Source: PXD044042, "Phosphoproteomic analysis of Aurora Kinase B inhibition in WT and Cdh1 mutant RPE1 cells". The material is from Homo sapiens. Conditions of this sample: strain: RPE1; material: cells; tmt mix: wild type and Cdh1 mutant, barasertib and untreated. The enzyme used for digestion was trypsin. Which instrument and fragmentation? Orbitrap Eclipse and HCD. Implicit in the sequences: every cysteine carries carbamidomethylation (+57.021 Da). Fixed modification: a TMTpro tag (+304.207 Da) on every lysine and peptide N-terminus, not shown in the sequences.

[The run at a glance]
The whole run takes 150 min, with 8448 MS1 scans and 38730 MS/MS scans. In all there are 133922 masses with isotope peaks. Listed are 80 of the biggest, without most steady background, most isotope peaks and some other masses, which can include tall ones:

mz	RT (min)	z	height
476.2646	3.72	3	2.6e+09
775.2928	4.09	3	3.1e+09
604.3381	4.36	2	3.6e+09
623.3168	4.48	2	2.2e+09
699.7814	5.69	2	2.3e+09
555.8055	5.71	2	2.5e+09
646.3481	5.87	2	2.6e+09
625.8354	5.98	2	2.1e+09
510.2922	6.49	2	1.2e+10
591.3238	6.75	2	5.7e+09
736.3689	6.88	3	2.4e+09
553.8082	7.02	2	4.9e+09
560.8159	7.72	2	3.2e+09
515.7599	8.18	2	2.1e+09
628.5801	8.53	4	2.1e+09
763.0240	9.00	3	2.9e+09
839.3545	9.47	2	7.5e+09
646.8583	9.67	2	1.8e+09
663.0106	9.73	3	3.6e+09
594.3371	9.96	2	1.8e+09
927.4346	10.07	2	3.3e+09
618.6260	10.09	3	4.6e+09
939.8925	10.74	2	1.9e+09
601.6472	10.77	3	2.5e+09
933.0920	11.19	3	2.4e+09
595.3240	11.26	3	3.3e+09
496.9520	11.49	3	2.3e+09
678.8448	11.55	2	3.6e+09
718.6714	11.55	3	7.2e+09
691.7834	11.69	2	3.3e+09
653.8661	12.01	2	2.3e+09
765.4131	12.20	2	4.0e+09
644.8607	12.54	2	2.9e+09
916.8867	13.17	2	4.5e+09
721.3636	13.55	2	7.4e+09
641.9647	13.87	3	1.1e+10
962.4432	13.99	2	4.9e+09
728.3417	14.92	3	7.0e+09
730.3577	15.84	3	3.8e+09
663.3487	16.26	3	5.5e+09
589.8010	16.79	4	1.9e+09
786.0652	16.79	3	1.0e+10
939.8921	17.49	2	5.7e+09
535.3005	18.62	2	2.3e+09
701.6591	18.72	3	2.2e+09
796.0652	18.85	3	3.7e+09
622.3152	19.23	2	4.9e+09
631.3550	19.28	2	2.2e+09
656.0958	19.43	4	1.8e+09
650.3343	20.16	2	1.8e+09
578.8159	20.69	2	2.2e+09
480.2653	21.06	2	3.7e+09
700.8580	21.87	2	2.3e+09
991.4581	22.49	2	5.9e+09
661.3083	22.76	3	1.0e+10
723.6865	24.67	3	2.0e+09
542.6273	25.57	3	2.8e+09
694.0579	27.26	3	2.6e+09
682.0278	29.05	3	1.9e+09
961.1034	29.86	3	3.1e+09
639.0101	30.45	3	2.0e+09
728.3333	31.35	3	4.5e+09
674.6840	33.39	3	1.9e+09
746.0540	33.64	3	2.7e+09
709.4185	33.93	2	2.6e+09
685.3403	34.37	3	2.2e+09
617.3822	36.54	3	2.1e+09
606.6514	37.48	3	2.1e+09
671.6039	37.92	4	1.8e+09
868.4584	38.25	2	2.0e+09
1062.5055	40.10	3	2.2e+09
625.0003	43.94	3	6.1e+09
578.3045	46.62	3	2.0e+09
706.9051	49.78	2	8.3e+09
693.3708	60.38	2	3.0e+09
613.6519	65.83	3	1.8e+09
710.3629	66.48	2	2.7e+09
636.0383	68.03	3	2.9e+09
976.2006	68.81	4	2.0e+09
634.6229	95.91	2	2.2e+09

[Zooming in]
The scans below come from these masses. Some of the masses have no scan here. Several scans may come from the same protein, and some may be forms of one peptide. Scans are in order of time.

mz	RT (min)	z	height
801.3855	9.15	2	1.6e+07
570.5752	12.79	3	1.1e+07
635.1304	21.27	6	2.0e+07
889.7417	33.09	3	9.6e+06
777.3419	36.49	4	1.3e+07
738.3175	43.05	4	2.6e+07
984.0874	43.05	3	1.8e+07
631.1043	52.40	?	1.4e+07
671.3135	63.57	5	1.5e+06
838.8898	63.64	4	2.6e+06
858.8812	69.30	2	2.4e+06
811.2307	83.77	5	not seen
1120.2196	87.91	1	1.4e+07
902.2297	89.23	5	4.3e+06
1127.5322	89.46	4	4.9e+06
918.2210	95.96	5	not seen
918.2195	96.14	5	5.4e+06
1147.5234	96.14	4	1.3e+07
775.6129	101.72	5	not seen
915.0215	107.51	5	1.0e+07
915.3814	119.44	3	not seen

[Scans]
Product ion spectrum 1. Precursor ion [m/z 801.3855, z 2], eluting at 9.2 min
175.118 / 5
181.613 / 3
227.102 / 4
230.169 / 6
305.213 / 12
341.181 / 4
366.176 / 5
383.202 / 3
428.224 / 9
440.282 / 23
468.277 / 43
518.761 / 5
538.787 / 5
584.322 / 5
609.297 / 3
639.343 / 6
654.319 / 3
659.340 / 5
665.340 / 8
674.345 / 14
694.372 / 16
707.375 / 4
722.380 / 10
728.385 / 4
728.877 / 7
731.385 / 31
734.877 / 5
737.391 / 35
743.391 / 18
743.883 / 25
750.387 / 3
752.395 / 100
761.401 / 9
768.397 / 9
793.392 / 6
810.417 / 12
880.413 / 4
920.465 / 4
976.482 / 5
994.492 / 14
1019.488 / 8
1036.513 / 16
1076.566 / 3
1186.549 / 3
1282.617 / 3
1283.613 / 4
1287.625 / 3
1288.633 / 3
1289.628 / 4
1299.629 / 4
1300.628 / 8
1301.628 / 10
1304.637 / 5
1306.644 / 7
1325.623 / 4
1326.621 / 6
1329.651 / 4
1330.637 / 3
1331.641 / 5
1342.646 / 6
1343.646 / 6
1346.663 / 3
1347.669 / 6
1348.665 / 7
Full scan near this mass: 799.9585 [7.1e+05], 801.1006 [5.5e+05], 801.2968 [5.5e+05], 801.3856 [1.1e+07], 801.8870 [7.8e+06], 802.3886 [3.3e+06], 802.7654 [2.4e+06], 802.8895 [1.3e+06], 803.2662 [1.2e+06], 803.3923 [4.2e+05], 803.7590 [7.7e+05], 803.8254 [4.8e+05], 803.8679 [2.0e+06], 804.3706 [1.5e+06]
Fragment annotation: 175.118 (y1+ +R), 468.277 (b1+ +Y), 694.372 (b3+ +PE), 920.465 (b5+ +PE), 1076.566 (b6+ +R), 538.787 (b6++), 428.224 (y4-H3PO4+), 584.322 (y5-H3PO4+), 810.417 (y7-H3PO4+), 1036.513 (y9-H3PO4+), 518.761 (y9-H3PO4++), 665.340 (b9-H3PO4++), 440.282 (a1+), 752.395 (parent-H3PO4++), 227.102 (int. PE), 383.202 (int. PER), 609.297 (int. PEPER), 305.213 (tag ion)
First choice: YPEPERPSS[+79.9663]R
Assignment confidence: leaning, 70%
Close rivals: YPEPERPS[+79.9663]SR - doubtful, 30%

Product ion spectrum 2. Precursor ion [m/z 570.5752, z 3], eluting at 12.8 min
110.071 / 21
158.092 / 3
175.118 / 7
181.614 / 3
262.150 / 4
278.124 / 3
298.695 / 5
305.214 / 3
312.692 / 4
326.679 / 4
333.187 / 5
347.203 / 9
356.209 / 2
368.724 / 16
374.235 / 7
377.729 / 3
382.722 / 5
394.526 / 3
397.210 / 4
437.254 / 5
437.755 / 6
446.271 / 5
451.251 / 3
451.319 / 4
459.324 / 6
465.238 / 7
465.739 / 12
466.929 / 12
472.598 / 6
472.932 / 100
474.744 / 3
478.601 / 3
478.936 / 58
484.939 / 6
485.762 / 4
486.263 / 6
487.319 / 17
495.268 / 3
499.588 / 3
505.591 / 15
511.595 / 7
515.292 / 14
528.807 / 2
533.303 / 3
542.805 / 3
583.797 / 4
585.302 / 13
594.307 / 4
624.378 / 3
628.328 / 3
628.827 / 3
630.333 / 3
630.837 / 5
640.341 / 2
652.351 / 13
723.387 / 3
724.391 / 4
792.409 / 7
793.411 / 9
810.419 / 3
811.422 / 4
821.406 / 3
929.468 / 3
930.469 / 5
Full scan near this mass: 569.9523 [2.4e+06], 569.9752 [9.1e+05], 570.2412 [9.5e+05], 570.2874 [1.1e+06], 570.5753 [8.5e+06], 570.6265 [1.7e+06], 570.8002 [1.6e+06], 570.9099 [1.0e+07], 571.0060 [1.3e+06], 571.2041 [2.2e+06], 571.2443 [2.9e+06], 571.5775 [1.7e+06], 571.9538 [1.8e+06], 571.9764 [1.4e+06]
Fragment annotation: 175.118 (y1+ +R), 262.150 (y2+ +S), 333.187 (y3+ +A), 446.271 (y4+ +L), 158.092 (y1-NH3+), 515.292 (y5-H3PO4+), 652.351 (y6-H3PO4+), 326.679 (y6-H3PO4++), 723.387 (y7-H3PO4+), 487.319 (b2-H3PO4+), 624.378 (b3-H3PO4+), 312.692 (b3-H3PO4++), 110.071 (H immonium), 305.214 (tag ion)
First choice: S[+79.9663]LHS[+79.9663]AHS[+79.9663]LASR
Assignment confidence: confident, 99%
Close rivals: none

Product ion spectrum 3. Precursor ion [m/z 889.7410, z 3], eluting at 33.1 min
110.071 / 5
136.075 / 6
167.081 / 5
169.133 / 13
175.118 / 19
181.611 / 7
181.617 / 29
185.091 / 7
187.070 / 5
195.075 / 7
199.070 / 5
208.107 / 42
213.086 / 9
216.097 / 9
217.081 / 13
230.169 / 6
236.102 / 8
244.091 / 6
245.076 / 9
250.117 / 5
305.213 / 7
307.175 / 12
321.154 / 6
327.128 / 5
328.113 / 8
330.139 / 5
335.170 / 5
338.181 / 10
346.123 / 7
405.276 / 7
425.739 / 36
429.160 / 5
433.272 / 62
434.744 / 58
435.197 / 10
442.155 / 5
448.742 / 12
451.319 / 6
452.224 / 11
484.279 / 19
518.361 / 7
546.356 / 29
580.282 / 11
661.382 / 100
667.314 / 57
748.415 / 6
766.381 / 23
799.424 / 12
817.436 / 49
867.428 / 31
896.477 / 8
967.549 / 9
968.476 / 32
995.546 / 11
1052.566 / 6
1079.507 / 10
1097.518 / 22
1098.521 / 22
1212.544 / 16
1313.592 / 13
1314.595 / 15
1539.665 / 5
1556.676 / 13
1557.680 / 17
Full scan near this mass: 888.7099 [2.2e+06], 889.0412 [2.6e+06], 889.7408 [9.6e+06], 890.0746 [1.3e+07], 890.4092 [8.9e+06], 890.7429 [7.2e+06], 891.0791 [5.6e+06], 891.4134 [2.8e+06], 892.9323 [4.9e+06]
Fragment annotation: 175.118 (y1+ +R), 338.181 (y2+ +Y), 452.224 (y3+ +N), 580.282 (y4+ +Q), 667.314 (y5+ +S), 766.381 (y6+ +V), 867.428 (y7+ +T), 968.476 (y8+ +T), 1097.518 (y9+ +E), 1212.544 (y10+ +D), 1313.592 (y11+ +T), 1556.676 (y14+ +GGE), 433.272 (b1+ +Q), 546.356 (b2+ +I), 661.382 (b3+ +D), 748.415 (b4+ +S), 321.154 (y2-NH3+), 435.197 (y3-NH3+), 1079.507 (y9-H2O+), 817.436 (b5-H3PO4+), 405.276 (a1+), 518.361 (a2+), 187.070 (int. GE), 199.070 (int. TD-H2O), 216.097 (int. SQ), 217.081 (int. TD), 244.091 (int. GGE), 245.076 (int. DE), 328.113 (int. ETD-H2O), 330.139 (int. SQN), 346.123 (int. ETD), 136.075 (Y immonium), 305.213 (tag ion), 1098.521 (y9+ iso1), 1314.595 (y11+ iso1), 1557.680 (y14+ iso1)
First choice: QIDSS[+79.9663]PVGGETDETTVSQNYR
Assignment confidence: confident, 98%
Close rivals: none

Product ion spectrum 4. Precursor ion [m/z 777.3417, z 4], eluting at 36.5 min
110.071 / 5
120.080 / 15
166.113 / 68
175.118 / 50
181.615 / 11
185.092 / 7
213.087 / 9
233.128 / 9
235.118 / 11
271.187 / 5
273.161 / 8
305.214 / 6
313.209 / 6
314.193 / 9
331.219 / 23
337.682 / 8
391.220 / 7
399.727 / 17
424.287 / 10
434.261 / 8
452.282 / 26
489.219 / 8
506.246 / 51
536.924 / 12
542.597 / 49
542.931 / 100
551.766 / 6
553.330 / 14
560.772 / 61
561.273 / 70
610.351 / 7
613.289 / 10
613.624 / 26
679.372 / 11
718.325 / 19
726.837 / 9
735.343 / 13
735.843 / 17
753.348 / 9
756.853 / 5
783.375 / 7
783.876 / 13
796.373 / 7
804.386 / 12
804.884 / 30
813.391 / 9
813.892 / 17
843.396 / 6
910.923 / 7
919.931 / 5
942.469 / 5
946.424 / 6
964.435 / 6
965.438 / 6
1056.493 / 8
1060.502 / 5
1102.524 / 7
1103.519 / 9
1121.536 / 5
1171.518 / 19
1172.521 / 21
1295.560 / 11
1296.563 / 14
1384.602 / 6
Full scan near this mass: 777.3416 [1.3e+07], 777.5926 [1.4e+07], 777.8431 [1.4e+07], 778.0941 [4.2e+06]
Fragment annotation: 175.118 (y1+ +R), 331.219 (y2+ +R), 166.113 (y2++), 273.161 (y4++ +VD), 337.682 (y5++ +E), 560.772 (y9++), 813.391 (y13++), 542.597 (y13+++), 613.289 (y15+++ +PD), 452.282 (b1+ +F), 553.330 (b2+ +T), 610.351 (b3+ +G), 313.209 (y2-H2O+), 314.193 (y2-NH3+), 843.396 (y7-NH3+), 1102.524 (y9-H2O+), 1103.519 (y9-NH3+), 551.766 (y9-H2O++), 804.386 (y13-H2O++), 804.884 (y13-NH3++), 910.923 (y15-NH3++), 679.372 (b4-H3PO4+), 1056.493 (b7-H3PO4+), 1171.518 (b8-H3PO4+), 424.287 (a1+), 185.092 (int. DP-CO), 213.087 (int. DP), 235.118 (int. PH), 391.220 (int. PHR), 506.246 (int. DPHR), 718.325 (int. PDPHRD), 110.071 (H immonium), 120.080 (F immonium), 305.214 (tag ion), 561.273 (y9++ iso1), 813.892 (y13++ iso1), 1172.521 (b8-H3PO4+ iso1)
First choice: FTGS[+79.9663]FDDDPDPHRDPYGEEVDRR
Assignment confidence: confident, 99%
Close rivals: none

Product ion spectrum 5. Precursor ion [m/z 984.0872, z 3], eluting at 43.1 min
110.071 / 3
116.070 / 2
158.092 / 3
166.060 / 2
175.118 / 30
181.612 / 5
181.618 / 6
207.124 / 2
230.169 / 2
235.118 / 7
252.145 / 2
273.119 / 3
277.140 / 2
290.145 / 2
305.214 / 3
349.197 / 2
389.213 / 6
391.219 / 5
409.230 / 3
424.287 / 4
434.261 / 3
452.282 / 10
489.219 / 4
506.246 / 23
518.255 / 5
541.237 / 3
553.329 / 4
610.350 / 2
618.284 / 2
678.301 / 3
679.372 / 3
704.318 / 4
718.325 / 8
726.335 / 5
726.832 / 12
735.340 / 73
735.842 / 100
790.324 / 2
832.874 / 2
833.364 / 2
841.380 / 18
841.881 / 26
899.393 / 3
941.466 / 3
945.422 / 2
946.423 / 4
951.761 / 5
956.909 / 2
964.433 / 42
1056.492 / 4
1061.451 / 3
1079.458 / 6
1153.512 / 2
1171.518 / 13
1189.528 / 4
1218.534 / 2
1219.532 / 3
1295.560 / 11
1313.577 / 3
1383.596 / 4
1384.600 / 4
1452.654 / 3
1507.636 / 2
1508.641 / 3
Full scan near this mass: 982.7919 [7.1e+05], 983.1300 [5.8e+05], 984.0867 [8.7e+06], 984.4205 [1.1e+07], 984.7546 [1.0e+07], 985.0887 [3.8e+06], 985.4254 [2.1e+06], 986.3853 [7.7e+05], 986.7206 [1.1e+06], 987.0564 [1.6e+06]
Relative to scan 4, this peptide measures about 156.10 Da lighter. Recurring here: that scan's b1+, b2+, b3+ and y1+. Shifted by that mass, divided by the ion's charge: scan 4's y13++ to 735.340 (y12++ here).
Fragment annotation: 175.118 (y1+ +R), 290.145 (y2+ +D), 389.213 (y3+ +V), 518.255 (y4+ +E), 704.318 (y6+ +GE), 964.433 (y8+ +PY), 1079.458 (y9+ +D), 618.284 (y10++ +R), 735.340 (y12++ +PH), 841.380 (y14++ +PD), 452.282 (b1+ +F), 553.329 (b2+ +T), 610.350 (b3+ +G), 158.092 (y1-NH3+), 273.119 (y2-NH3+), 946.423 (y8-H2O+), 1061.451 (y9-H2O+), 1218.534 (y10-NH3+), 678.301 (y11-NH3++), 1452.654 (y12-NH3+), 726.335 (y12-H2O++), 726.832 (y12-NH3++), 832.874 (y14-NH3++), 679.372 (b4-H3PO4+), 941.466 (b6-H3PO4+), 1056.492 (b7-H3PO4+), 1171.518 (b8-H3PO4+), 1383.596 (b10-H3PO4+), 424.287 (a1+), 207.124 (int. PH-CO), 235.118 (int. PH), 391.219 (int. PHR), 506.246 (int. DPHR), 718.325 (int. PDPHRD), 110.071 (H immonium), 305.214 (tag ion), 735.842 (y12++ iso1), 841.881 (y14++ iso1), 1384.600 (b10-H3PO4+ iso1)
First choice: FTGS[+79.9663]FDDDPDPHRDPYGEEVDR
Assignment confidence: confident, 99%
Close rivals: none

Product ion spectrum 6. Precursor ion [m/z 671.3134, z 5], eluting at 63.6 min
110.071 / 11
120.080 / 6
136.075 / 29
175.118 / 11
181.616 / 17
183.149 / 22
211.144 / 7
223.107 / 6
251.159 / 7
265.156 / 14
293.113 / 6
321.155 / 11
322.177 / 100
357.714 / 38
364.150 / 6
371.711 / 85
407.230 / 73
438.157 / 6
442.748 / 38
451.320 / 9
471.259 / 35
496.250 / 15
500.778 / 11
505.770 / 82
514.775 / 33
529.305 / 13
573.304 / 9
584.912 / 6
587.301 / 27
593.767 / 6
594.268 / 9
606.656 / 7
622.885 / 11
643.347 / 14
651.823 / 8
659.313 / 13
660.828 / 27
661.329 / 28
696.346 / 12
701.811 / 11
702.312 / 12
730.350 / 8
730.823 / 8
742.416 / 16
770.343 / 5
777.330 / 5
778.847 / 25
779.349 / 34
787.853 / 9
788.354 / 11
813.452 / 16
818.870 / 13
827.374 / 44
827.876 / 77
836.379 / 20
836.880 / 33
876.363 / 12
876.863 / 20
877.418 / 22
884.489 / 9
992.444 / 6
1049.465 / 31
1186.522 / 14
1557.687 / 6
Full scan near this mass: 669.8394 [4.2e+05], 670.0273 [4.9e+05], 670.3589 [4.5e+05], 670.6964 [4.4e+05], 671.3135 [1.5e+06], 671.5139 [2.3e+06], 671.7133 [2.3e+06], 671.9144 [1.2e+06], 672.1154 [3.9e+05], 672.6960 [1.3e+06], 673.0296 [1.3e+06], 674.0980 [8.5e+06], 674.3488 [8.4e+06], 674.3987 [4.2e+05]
Fragment annotation: 175.118 (y1+ +R), 496.250 (y4+ +GTY), 659.313 (y5+ +Y), 730.350 (y6+ +A), 877.418 (y7+ +F), 992.444 (y8+ +D), 1049.465 (y9+ +G), 1186.522 (y10+ +H), 593.767 (y10++), 876.363 (y15++), 529.305 (b2+ +SH), 265.156 (b2++), 643.347 (b3+ +N), 322.177 (b3++), 742.416 (b4+ +V), 371.711 (b4++), 813.452 (b5+ +A), 407.230 (b5++), 884.489 (b6+ +A), 442.748 (b6++), 471.259 (b7++ +G), 514.775 (b8++ +S), 660.828 (b10++ +YE), 696.346 (b11++ +A), 321.155 (y2-NH3+), 701.811 (y12-H3PO4++), 778.847 (y14-H3PO4++), 827.374 (y15-H3PO4++), 505.770 (b8-H2O++), 587.301 (b9-H2O++), 651.823 (b10-H2O++), 183.149 (int. PL-CO), 211.144 (int. PL), 293.113 (int. YE), 364.150 (int. YEA), 110.071 (H immonium), 120.080 (F immonium), 136.075 (Y immonium), 594.268 (y10++ iso1), 661.329 (b10++ iso1), 702.312 (y12-H3PO4++ iso1), 779.349 (y14-H3PO4++ iso1), 827.876 (y15-H3PO4++ iso1), 876.863 (y15++ iso1)
First choice: SHNVAAGSYEAPLPPGS[+79.9663]FHGDFAYGTYR
Assignment confidence: confident, 98%
Close rivals: none

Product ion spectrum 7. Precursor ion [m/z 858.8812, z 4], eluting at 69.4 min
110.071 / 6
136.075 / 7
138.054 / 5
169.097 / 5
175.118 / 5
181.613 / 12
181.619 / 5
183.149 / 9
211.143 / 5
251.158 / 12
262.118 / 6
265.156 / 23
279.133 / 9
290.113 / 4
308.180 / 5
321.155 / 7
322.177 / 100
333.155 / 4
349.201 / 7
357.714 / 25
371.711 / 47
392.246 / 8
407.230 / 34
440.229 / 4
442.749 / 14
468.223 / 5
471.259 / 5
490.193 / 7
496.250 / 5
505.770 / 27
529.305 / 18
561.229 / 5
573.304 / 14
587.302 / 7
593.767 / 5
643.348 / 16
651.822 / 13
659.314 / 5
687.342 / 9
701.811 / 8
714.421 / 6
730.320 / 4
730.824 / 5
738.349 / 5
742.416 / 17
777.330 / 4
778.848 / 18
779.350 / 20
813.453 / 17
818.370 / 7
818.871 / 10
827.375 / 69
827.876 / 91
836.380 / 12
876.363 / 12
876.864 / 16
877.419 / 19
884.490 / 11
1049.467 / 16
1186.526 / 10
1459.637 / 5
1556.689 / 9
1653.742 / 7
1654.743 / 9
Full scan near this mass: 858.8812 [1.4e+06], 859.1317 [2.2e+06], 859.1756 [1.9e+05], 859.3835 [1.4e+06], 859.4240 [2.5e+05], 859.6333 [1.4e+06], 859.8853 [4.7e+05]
Relative to scan 6, the neutral mass is about 79.97 Da heavier. Recurring here: that scan's y1+, y4+, y5+, y7+, y9+, y10+, y10++ and y15++.
Fragment annotation: 175.118 (y1+ +R), 496.250 (y4+ +GTY), 659.314 (y5+ +Y), 877.419 (y7+ +FA), 1049.467 (y9+ +GD), 1186.526 (y10+ +H), 593.767 (y10++), 876.363 (y15++), 392.246 (b1+ +S), 529.305 (b2+ +H), 265.156 (b2++), 643.348 (b3+ +N), 322.177 (b3++), 742.416 (b4+ +V), 371.711 (b4++), 813.453 (b5+ +A), 407.230 (b5++), 884.490 (b6+ +A), 442.749 (b6++), 471.259 (b7++ +G), 321.155 (y2-NH3+), 701.811 (y12-H3PO4++), 1459.637 (y13-H3PO4+), 730.320 (y13-H3PO4++), 1556.689 (y14-H3PO4+), 778.848 (y14-H3PO4++), 1653.742 (y15-H3PO4+), 827.375 (y15-H3PO4++), 505.770 (b8-H3PO4++), 587.302 (b9-H3PO4++), 651.822 (b10-H3PO4++), 687.342 (b11-H3PO4++), 714.421 (a4+), 169.097 (int. AP), 183.149 (int. PL-CO), 211.143 (int. PL), 110.071 (H immonium), 136.075 (Y immonium), 730.824 (y13-H3PO4++ iso1), 779.350 (y14-H3PO4++ iso1), 827.876 (y15-H3PO4++ iso1), 876.864 (y15++ iso1), 1654.743 (y15-H3PO4+ iso1)
First choice: SHNVAAGS[+79.9663]YEAPLPPGS[+79.9663]FHGDFAYGTYR
Assignment confidence: confident, 99%
Close rivals: none

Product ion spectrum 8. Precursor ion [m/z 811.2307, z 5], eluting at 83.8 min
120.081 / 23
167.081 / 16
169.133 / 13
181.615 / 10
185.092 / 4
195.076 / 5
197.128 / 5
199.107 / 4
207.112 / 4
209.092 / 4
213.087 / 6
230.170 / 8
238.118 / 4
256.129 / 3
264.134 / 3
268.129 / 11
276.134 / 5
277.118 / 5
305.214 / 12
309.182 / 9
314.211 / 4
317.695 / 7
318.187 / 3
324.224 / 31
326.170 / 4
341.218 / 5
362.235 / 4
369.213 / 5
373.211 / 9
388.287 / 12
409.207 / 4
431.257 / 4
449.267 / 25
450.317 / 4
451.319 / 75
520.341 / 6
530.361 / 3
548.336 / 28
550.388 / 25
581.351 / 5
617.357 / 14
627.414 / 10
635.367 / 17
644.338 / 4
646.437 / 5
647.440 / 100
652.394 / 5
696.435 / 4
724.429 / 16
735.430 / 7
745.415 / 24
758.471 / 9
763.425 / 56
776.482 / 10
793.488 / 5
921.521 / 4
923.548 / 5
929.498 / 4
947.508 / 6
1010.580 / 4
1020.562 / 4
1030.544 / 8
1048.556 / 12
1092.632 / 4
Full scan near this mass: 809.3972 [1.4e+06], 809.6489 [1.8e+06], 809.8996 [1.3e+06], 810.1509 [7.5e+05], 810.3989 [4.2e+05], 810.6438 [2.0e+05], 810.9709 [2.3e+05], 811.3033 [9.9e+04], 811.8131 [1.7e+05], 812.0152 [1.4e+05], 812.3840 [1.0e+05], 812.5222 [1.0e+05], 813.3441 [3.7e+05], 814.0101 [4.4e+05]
Fragment annotation: 451.319 (y1+ +K), 550.388 (y2+ +V), 647.440 (y3+ +P), 324.224 (y3++), 776.482 (y4+ +E), 923.548 (y5+ +F), 1010.580 (y6+ +S), 362.235 (b1+ +G), 449.267 (b2+ +S), 548.336 (b3+ +V), 635.367 (b4+ +S), 763.425 (b5+ +Q), 947.508 (b7+ +PS), 1048.556 (b8+ +T), 758.471 (y4-H2O+), 431.257 (b2-H2O+), 617.357 (b4-H2O+), 745.415 (b5-H2O+), 929.498 (b7-H2O+), 1030.544 (b8-H2O+), 520.341 (a3+), 735.430 (a5+), 1020.562 (a8+), 167.081 (int. PS-H2O), 169.133 (int. PV-CO), 185.092 (int. PS), 197.128 (int. PV), 199.107 (int. TP), 238.118 (int. PTG-H2O), 256.129 (int. PTG), 276.134 (int. FQ), 277.118 (int. FE), 326.170 (int. EPV), 369.213 (int. PTGI), 530.361 (int. PK), 627.414 (int. PPK), 644.338 (int. PTGIFQ), 120.081 (F immonium), 305.214 (tag ion)
First choice: GSVSQPSTPS[+79.9663]PPKPTGIFQTSANSSFEPVK
Assignment confidence: tentative, 50%
Close rivals: GSVSQPSTPSPPKPTGIFQTS[+79.9663]ANSSFEPVK - doubtful, 10%; GSVSQPSTPSPPKPTGIFQTSANS[+79.9663]SFEPVK - doubtful, 10%; GSVSQPSTPSPPKPTGIFQT[+79.9663]SANSSFEPVK - doubtful, 5%

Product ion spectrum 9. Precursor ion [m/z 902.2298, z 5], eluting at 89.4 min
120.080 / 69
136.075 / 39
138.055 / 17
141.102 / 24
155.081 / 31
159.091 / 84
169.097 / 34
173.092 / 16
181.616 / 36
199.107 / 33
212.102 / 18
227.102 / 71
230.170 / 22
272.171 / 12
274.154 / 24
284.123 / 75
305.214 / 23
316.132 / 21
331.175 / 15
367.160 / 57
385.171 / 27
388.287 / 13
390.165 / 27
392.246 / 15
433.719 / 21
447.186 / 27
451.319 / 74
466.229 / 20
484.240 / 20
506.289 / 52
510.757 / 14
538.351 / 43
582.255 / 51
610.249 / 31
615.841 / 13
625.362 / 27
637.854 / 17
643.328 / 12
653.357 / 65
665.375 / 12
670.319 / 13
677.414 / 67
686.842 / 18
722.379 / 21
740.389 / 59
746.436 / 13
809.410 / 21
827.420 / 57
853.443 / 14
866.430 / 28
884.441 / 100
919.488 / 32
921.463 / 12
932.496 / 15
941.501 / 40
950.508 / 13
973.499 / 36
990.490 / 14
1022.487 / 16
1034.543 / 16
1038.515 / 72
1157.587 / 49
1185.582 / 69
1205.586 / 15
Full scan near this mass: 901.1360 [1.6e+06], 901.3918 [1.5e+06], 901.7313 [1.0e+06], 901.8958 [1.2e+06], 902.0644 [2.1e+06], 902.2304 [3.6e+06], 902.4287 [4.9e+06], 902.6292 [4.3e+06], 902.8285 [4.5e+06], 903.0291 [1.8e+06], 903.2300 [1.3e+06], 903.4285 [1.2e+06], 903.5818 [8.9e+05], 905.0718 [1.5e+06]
Fragment annotation: 451.319 (y1+ +K), 677.414 (y3+ +PE), 643.328 (y8++), 686.842 (y9++ +S), 1022.487 (y15++), 392.246 (b1+ +S), 506.289 (b2+ +N), 653.357 (b3+ +F), 740.389 (b4+ +S), 827.420 (b5+ +S), 884.441 (b6+ +G), 1038.515 (b8+ +PG), 1185.582 (b9+ +F), 746.436 (y4-H3PO4+), 637.854 (y9-H3PO4++), 973.499 (y15-H3PO4++), 990.490 (y15-CH4SO++), 722.379 (b4-H2O+), 809.410 (b5-H2O+), 866.430 (b6-H2O+), 625.362 (a3+), 1157.587 (a9+), 141.102 (int. PA-CO), 155.081 (int. GP), 169.097 (int. PA), 199.107 (int. PT), 212.102 (int. GPG), 227.102 (int. PE), 284.123 (int. PAD), 316.132 (int. PAM[+15.9949]), 331.175 (int. SSR), 385.171 (int. PADT), 390.165 (int. PEY), 447.186 (int. PEYG), 484.240 (int. PADTV), 610.249 (int. PEYGY), 670.319 (int. PADTVW), 120.080 (F immonium), 136.075 (Y immonium), 159.091 (W immonium), 305.214 (tag ion)
First choice: SNFSSGPGFPEYGYPADTVWPAM[+15.9949]EQVSSRPTS[+79.9663]PEK
Assignment confidence: fairly confident, 85%
Close rivals: none

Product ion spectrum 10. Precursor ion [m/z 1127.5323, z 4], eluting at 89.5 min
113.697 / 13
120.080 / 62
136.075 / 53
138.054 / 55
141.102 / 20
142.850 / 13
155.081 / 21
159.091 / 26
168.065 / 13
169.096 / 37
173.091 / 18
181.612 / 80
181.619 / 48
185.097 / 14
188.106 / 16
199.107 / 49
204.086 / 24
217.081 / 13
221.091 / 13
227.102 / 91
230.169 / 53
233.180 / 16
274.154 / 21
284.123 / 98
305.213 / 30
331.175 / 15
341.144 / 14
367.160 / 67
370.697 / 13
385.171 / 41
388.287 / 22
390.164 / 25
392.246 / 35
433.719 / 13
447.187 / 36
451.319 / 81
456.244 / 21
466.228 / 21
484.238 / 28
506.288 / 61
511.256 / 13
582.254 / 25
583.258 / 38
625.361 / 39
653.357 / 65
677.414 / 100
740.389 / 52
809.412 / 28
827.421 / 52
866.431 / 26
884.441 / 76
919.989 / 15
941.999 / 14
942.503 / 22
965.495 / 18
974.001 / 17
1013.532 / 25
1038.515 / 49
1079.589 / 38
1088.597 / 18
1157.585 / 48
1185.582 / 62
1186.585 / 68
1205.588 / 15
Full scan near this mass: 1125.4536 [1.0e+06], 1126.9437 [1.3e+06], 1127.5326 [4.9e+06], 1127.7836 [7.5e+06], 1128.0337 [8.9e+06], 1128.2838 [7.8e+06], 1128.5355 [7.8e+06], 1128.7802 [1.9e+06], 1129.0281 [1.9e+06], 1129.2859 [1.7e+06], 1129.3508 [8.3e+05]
The same neutral mass as scan 9, at another charge and at about the same time. Shared peaks include that scan's b3+, b4+, b5+, b6+, b8+, b9+, y1+ and y3+.
Fragment annotation: 451.319 (y1+ +K), 677.414 (y3+ +PE), 392.246 (b1+ +S), 506.288 (b2+ +N), 653.357 (b3+ +F), 740.389 (b4+ +S), 827.421 (b5+ +S), 884.441 (b6+ +G), 1038.515 (b8+ +PG), 1185.582 (b9+ +F), 809.412 (b5-H2O+), 866.431 (b6-H2O+), 625.361 (a3+), 1157.585 (a9+), 284.123 (int. PAD), 385.171 (int. PADT), 390.164 (int. PEY), 447.187 (int. PEYG), 484.238 (int. PADTV), 120.080 (F immonium), 136.075 (Y immonium), 159.091 (W immonium), 305.213 (tag ion), 1186.585 (b9+ iso1)
First choice: SNFSSGPGFPEYGYPADTVWPAM[+15.9949]EQVSSRPTS[+79.9663]PEK
Assignment confidence: leaning, 70%
Close rivals: SNFSSGPGFPEYGYPADTVWPAM[+15.9949]EQVSS[+79.9663]RPTSPEK - doubtful, 5%; SNFSSGPGFPEYGYPADTVWPAM[+15.9949]EQVS[+79.9663]SRPTSPEK - doubtful, 5%; SNFSSGPGFPEYGYPADTVWPAM[+15.9949]EQVSSRPT[+79.9663]SPEK - doubtful, 5%

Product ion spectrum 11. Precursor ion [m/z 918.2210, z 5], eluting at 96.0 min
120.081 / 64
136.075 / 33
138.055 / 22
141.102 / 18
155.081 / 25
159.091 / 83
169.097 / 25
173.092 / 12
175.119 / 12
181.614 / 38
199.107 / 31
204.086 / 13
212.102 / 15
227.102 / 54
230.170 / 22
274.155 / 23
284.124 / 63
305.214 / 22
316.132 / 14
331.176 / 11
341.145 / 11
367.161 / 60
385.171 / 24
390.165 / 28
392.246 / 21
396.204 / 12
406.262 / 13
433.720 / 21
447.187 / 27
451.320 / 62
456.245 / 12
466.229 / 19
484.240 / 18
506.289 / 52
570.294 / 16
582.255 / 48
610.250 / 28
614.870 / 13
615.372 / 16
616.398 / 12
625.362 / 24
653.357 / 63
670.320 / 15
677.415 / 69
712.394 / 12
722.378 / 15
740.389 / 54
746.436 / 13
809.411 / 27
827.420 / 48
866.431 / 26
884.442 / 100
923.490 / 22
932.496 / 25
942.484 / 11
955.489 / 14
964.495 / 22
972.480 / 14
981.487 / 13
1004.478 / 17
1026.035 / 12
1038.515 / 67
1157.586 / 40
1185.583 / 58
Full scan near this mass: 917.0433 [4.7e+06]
Fragment annotation: 451.320 (y1+ +K), 677.415 (y3+ +PE), 392.246 (b1+ +S), 506.289 (b2+ +N), 653.357 (b3+ +F), 740.389 (b4+ +S), 827.420 (b5+ +S), 884.442 (b6+ +G), 981.487 (b7+ +P), 1038.515 (b8+ +G), 1185.583 (b9+ +F), 746.436 (y4-H3PO4+), 722.378 (b4-H2O+), 809.411 (b5-H2O+), 866.431 (b6-H2O+), 625.362 (a3+), 712.394 (a4+), 1157.586 (a9+), 141.102 (int. PA-CO), 155.081 (int. GP), 169.097 (int. PA), 199.107 (int. PE-CO), 212.102 (int. GPG), 227.102 (int. PE), 284.124 (int. PAD), 316.132 (int. PAM[+15.9949]), 385.171 (int. PADT), 390.165 (int. PEY), 447.187 (int. PEYG), 484.240 (int. PADTV), 610.250 (int. PEYGY), 670.320 (int. PADTVW), 120.081 (F immonium), 136.075 (Y immonium), 159.091 (W immonium), 305.214 (tag ion)
First choice: SNFSSGPGFPEYGYPADTVWPAM[+15.9949]EQVSSRPT[+79.9663]S[+79.9663]PEK
Assignment confidence: doubtful, 20%
Close rivals: SNFSSGPGFPEYGYPADTVWPAM[+15.9949]EQVS[+79.9663]SRPTS[+79.9663]PEK - doubtful, 20%; SNFSSGPGFPEYGYPADTVWPAM[+15.9949]EQVSS[+79.9663]RPTS[+79.9663]PEK - doubtful, 15%; SNFSSGPGFPEY[+79.9663]GYPADTVWPAM[+15.9949]EQVSSRPTS[+79.9663]PEK - doubtful, 10%

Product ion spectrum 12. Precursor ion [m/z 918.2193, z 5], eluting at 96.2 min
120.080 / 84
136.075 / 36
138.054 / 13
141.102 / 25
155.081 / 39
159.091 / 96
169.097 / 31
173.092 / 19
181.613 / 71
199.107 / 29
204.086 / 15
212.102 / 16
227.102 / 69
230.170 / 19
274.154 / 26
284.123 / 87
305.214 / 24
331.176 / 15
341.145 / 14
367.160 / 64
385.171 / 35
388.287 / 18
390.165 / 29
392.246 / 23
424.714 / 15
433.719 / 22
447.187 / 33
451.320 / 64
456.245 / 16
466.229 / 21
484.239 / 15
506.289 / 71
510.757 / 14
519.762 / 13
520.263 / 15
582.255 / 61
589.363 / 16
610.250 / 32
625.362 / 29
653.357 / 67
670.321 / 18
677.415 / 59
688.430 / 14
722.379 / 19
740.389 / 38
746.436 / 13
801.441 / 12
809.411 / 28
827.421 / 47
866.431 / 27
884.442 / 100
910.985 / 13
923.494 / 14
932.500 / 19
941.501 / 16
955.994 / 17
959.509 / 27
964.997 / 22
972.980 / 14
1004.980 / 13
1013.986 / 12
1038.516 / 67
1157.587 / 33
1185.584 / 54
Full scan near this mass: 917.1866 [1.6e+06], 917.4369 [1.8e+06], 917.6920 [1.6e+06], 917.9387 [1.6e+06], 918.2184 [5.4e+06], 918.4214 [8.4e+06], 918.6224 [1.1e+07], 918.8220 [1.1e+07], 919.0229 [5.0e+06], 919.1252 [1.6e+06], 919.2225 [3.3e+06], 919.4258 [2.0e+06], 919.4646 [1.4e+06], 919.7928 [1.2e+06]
Fragment annotation: 451.320 (y1+ +K), 677.415 (y3+ +PE), 392.246 (b1+ +S), 506.289 (b2+ +N), 653.357 (b3+ +F), 740.389 (b4+ +S), 827.421 (b5+ +S), 884.442 (b6+ +G), 1038.516 (b8+ +PG), 1185.584 (b9+ +F), 746.436 (y4-H3PO4+), 722.379 (b4-H2O+), 809.411 (b5-H2O+), 866.431 (b6-H2O+), 625.362 (a3+), 1157.587 (a9+), 141.102 (int. PA-CO), 155.081 (int. GP), 169.097 (int. PA), 199.107 (int. PE-CO), 212.102 (int. GPG), 227.102 (int. PE), 284.123 (int. PAD), 385.171 (int. PADT), 390.165 (int. PEY), 447.187 (int. PEYG), 484.239 (int. PADTV), 610.250 (int. PEYGY), 670.321 (int. PADTVW), 120.080 (F immonium), 136.075 (Y immonium), 159.091 (W immonium), 305.214 (tag ion)
First choice: SNFSSGPGFPEYGYPADTVWPAM[+15.9949]EQVSSRPT[+79.9663]S[+79.9663]PEK
Assignment confidence: doubtful, 20%
Close rivals: SNFSSGPGFPEYGYPADTVWPAM[+15.9949]EQVS[+79.9663]SRPTS[+79.9663]PEK - doubtful, 20%; SNFSSGPGFPEYGYPADTVWPAM[+15.9949]EQVSS[+79.9663]RPTS[+79.9663]PEK - doubtful, 15%; SNFSSGPGFPEY[+79.9663]GYPADTVWPAM[+15.9949]EQVSSRPTS[+79.9663]PEK - doubtful, 10%

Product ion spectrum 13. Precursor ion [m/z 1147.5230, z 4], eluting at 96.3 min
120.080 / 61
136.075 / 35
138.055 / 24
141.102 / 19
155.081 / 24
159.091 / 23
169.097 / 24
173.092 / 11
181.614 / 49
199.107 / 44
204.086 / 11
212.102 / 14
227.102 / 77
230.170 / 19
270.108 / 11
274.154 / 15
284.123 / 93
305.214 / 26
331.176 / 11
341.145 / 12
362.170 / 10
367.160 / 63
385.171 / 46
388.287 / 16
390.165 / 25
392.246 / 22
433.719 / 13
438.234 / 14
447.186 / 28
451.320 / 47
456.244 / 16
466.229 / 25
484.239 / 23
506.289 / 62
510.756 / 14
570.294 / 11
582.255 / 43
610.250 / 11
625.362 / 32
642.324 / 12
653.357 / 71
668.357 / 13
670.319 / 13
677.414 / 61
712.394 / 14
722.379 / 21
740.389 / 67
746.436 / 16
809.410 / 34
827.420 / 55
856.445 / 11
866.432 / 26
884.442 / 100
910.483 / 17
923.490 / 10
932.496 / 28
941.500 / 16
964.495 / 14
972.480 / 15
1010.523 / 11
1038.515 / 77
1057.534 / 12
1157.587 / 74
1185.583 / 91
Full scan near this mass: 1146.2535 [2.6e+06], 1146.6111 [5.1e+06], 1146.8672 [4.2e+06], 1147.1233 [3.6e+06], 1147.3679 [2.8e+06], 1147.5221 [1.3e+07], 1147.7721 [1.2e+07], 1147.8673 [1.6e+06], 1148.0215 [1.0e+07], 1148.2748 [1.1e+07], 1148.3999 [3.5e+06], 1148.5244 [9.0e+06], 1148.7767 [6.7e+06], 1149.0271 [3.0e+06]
Fragment annotation: 451.320 (y1+ +K), 677.414 (y3+ +PE), 392.246 (b1+ +S), 506.289 (b2+ +N), 653.357 (b3+ +F), 740.389 (b4+ +S), 827.420 (b5+ +S), 884.442 (b6+ +G), 1038.515 (b8+ +PG), 1185.583 (b9+ +F), 746.436 (y4-H3PO4+), 722.379 (b4-H2O+), 809.410 (b5-H2O+), 866.432 (b6-H2O+), 625.362 (a3+), 712.394 (a4+), 856.445 (a6+), 1010.523 (a8+), 1157.587 (a9+), 141.102 (int. PA-CO), 155.081 (int. GP), 169.097 (int. PA), 199.107 (int. PE-CO), 212.102 (int. GPG), 227.102 (int. PE), 284.123 (int. PAD), 385.171 (int. PADT), 390.165 (int. PEY), 447.186 (int. PEYG), 484.239 (int. PADTV), 610.250 (int. PEYGY), 670.319 (int. PADTVW), 120.080 (F immonium), 136.075 (Y immonium), 159.091 (W immonium), 305.214 (tag ion)
First choice: SNFSSGPGFPEYGYPADTVWPAM[+15.9949]EQVSSRPT[+79.9663]S[+79.9663]PEK
Assignment confidence: doubtful, 20%
Close rivals: SNFSSGPGFPEYGYPADTVWPAM[+15.9949]EQVS[+79.9663]SRPTS[+79.9663]PEK - doubtful, 20%; SNFSSGPGFPEYGYPADTVWPAM[+15.9949]EQVSS[+79.9663]RPTS[+79.9663]PEK - doubtful, 15%; SNFSSGPGFPEY[+79.9663]GYPADTVWPAM[+15.9949]EQVSSRPTS[+79.9663]PEK - doubtful, 10%

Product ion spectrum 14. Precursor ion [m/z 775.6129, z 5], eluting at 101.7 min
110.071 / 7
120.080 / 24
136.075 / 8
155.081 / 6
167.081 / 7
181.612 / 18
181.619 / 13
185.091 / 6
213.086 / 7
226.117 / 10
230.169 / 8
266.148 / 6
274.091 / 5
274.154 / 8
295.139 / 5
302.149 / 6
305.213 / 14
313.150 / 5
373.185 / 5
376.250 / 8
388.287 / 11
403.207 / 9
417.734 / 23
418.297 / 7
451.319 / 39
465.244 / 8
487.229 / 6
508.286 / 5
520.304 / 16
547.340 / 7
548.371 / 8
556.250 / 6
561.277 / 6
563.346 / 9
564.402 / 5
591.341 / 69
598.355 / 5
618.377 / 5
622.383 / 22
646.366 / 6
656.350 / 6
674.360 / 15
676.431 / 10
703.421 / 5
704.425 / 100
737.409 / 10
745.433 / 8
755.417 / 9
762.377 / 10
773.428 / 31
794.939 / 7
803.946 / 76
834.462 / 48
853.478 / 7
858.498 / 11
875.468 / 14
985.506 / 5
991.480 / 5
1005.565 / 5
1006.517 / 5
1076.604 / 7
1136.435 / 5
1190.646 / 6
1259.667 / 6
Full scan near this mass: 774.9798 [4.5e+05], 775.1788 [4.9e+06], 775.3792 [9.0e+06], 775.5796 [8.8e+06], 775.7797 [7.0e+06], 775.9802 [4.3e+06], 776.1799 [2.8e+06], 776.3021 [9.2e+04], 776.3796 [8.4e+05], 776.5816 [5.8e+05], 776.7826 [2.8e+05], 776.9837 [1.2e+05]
Fragment annotation: 451.319 (y1+ +K), 622.383 (y3+ +GN), 737.409 (y4+ +D), 834.462 (y5+ +P), 417.734 (y5++), 755.417 (y12++), 803.946 (y13++ +P), 853.478 (y14++ +V), 376.250 (b1+ +A), 520.304 (b3+ +GS), 591.341 (b4+ +A), 704.425 (b5+ +L), 858.498 (b7+ +PG), 1005.565 (b8+ +F), 1076.604 (b9+ +A), 1190.646 (b10+ +N), 794.939 (y13-H2O++), 1259.667 (b11-H3PO4+), 563.346 (a4+), 676.431 (a5+), 155.081 (int. PG), 185.091 (int. PD-CO), 213.086 (int. PD), 226.117 (int. PAG), 266.148 (int. PPA), 302.149 (int. PGF), 313.150 (int. PAGS), 373.185 (int. PGFA), 403.207 (int. PPAH), 487.229 (int. PGFAN), 561.277 (int. PPAHGT), 110.071 (H immonium), 120.080 (F immonium), 305.213 (tag ion)
First choice: AGSALPGFANS[+79.9663]PAGSTSVVLVPPAHGTLVPDGNK
Assignment confidence: leaning, 70%
Close rivals: AGSALPGFANSPAGS[+79.9663]TSVVLVPPAHGTLVPDGNK - doubtful, 5%; AGSALPGFANSPAGSTS[+79.9663]VVLVPPAHGTLVPDGNK - doubtful, 5%

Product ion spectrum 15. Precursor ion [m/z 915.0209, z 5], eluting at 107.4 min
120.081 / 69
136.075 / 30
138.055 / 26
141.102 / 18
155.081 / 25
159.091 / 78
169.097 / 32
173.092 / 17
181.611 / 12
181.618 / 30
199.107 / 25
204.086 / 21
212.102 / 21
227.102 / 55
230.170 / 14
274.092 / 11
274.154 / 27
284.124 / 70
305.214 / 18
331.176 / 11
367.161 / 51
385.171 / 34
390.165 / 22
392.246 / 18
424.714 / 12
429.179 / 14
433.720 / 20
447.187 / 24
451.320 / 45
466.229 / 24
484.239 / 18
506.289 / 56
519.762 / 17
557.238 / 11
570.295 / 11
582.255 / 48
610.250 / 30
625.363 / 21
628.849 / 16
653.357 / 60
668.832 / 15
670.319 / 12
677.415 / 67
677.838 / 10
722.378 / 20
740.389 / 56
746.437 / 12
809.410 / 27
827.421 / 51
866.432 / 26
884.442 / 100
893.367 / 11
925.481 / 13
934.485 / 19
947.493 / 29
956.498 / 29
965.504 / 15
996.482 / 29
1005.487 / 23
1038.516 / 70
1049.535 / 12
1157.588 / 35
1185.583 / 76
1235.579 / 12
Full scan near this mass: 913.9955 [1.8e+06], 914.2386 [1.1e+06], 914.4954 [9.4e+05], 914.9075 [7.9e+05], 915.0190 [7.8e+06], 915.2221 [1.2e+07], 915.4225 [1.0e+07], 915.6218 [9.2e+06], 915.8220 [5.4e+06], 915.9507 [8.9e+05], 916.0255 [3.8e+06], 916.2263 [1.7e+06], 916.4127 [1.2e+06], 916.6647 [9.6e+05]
Fragment annotation: 451.320 (y1+ +K), 677.415 (y3+ +PE), 392.246 (b1+ +S), 506.289 (b2+ +N), 653.357 (b3+ +F), 740.389 (b4+ +S), 827.421 (b5+ +S), 884.442 (b6+ +G), 1038.516 (b8+ +PG), 1185.583 (b9+ +F), 746.437 (y4-H3PO4+), 677.838 (y9-H3PO4++), 1005.487 (y15-H3PO4++), 722.378 (b4-H2O+), 809.410 (b5-H2O+), 866.432 (b6-H2O+), 625.363 (a3+), 1157.588 (a9+), 141.102 (int. PA-CO), 155.081 (int. GP), 169.097 (int. PA), 199.107 (int. PT), 212.102 (int. GPG), 227.102 (int. PE), 284.124 (int. PAD), 385.171 (int. PADT), 390.165 (int. PEY), 429.179 (int. PAME), 447.187 (int. PEYG), 484.239 (int. PADTV), 557.238 (int. PAMEQ), 610.250 (int. PEYGY), 670.319 (int. PADTVW), 120.081 (F immonium), 136.075 (Y immonium), 159.091 (W immonium), 305.214 (tag ion)
First choice: SNFSSGPGFPEYGYPADTVWPAMEQVS[+79.9663]SRPTS[+79.9663]PEK
Assignment confidence: doubtful, 35%
Close rivals: SNFSSGPGFPEYGYPADTVWPAMEQVSSRPT[+79.9663]S[+79.9663]PEK - doubtful, 25%; SNFSSGPGFPEYGYPADTVWPAMEQVSS[+79.9663]RPTS[+79.9663]PEK - doubtful, 20%

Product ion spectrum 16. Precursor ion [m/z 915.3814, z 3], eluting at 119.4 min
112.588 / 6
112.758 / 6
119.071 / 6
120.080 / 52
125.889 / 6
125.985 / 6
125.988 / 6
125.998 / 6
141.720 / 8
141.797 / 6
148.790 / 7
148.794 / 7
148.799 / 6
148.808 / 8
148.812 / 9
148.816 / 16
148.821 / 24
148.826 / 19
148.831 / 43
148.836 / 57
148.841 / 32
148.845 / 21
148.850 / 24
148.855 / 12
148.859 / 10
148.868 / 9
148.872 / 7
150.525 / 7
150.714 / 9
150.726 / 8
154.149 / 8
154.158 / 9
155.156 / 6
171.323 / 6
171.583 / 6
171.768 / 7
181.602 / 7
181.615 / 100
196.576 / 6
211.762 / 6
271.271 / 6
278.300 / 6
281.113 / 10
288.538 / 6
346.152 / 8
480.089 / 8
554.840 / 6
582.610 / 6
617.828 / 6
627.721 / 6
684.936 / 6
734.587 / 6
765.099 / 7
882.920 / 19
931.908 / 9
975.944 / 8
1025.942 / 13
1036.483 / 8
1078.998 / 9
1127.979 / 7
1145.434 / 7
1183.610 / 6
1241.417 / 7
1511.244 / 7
Fragment annotation: no ion series assigned
First choice: unidentified

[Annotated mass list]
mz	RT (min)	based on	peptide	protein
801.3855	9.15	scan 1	YPEPERPSS[+79.9663]R (site uncertain)	SEC16A
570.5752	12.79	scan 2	S[+79.9663]LHS[+79.9663]AHS[+79.9663]LASR	SEC16A
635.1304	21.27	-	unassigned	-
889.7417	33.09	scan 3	QIDSS[+79.9663]PVGGETDETTVSQNYR	SEC16A
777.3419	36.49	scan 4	FTGS[+79.9663]FDDDPDPHRDPYGEEVDRR	SEC16A
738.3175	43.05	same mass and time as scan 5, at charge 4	FTGS[+79.9663]FDDDPDPHRDPYGEEVDR	SEC16A
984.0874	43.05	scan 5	FTGS[+79.9663]FDDDPDPHRDPYGEEVDR	SEC16A
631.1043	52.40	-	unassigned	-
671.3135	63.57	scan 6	SHNVAAGSYEAPLPPGS[+79.9663]FHGDFAYGTYR	SEC16A
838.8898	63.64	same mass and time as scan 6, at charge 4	SHNVAAGSYEAPLPPGS[+79.9663]FHGDFAYGTYR	SEC16A
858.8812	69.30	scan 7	SHNVAAGS[+79.9663]YEAPLPPGS[+79.9663]FHGDFAYGTYR	SEC16A
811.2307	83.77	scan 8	GSVSQPSTPS[+79.9663]PPKPTGIFQTSANSSFEPVK (uncertain)	SEC16A, if the peptide is right
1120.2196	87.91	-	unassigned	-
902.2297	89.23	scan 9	SNFSSGPGFPEYGYPADTVWPAM[+15.9949]EQVSSRPTS[+79.9663]PEK	SEC16A
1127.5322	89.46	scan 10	SNFSSGPGFPEYGYPADTVWPAM[+15.9949]EQVSSRPTS[+79.9663]PEK (site uncertain)	SEC16A
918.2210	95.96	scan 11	SNFSSGPGFPEYGYPADTVWPAM[+15.9949]EQVSSRPT[+79.9663]S[+79.9663]PEK (only a guess)	SEC16A, if the peptide is right
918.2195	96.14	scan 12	SNFSSGPGFPEYGYPADTVWPAM[+15.9949]EQVSSRPT[+79.9663]S[+79.9663]PEK (only a guess)	SEC16A, if the peptide is right
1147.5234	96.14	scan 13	SNFSSGPGFPEYGYPADTVWPAM[+15.9949]EQVSSRPT[+79.9663]S[+79.9663]PEK (only a guess)	SEC16A, if the peptide is right
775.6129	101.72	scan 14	AGSALPGFANS[+79.9663]PAGSTSVVLVPPAHGTLVPDGNK (site uncertain)	SEC16A
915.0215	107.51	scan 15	SNFSSGPGFPEYGYPADTVWPAMEQVS[+79.9663]SRPTS[+79.9663]PEK (only a guess)	SEC16A, if the peptide is right
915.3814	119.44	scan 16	unassigned	-

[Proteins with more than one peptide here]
- Scans 1, 2, 3, 4, 5, 6, 7, 9, 10 and 14: 8 peptides of Protein transport protein Sec16A (SEC16A, O15027). These scans cover residues 565-585, 947-980, 1215-1224, 1324-1346, 1356-1366 and 1382-1444 of its 2357 residues. Scans 8, 11, 12, 13 and 15 may belong here too.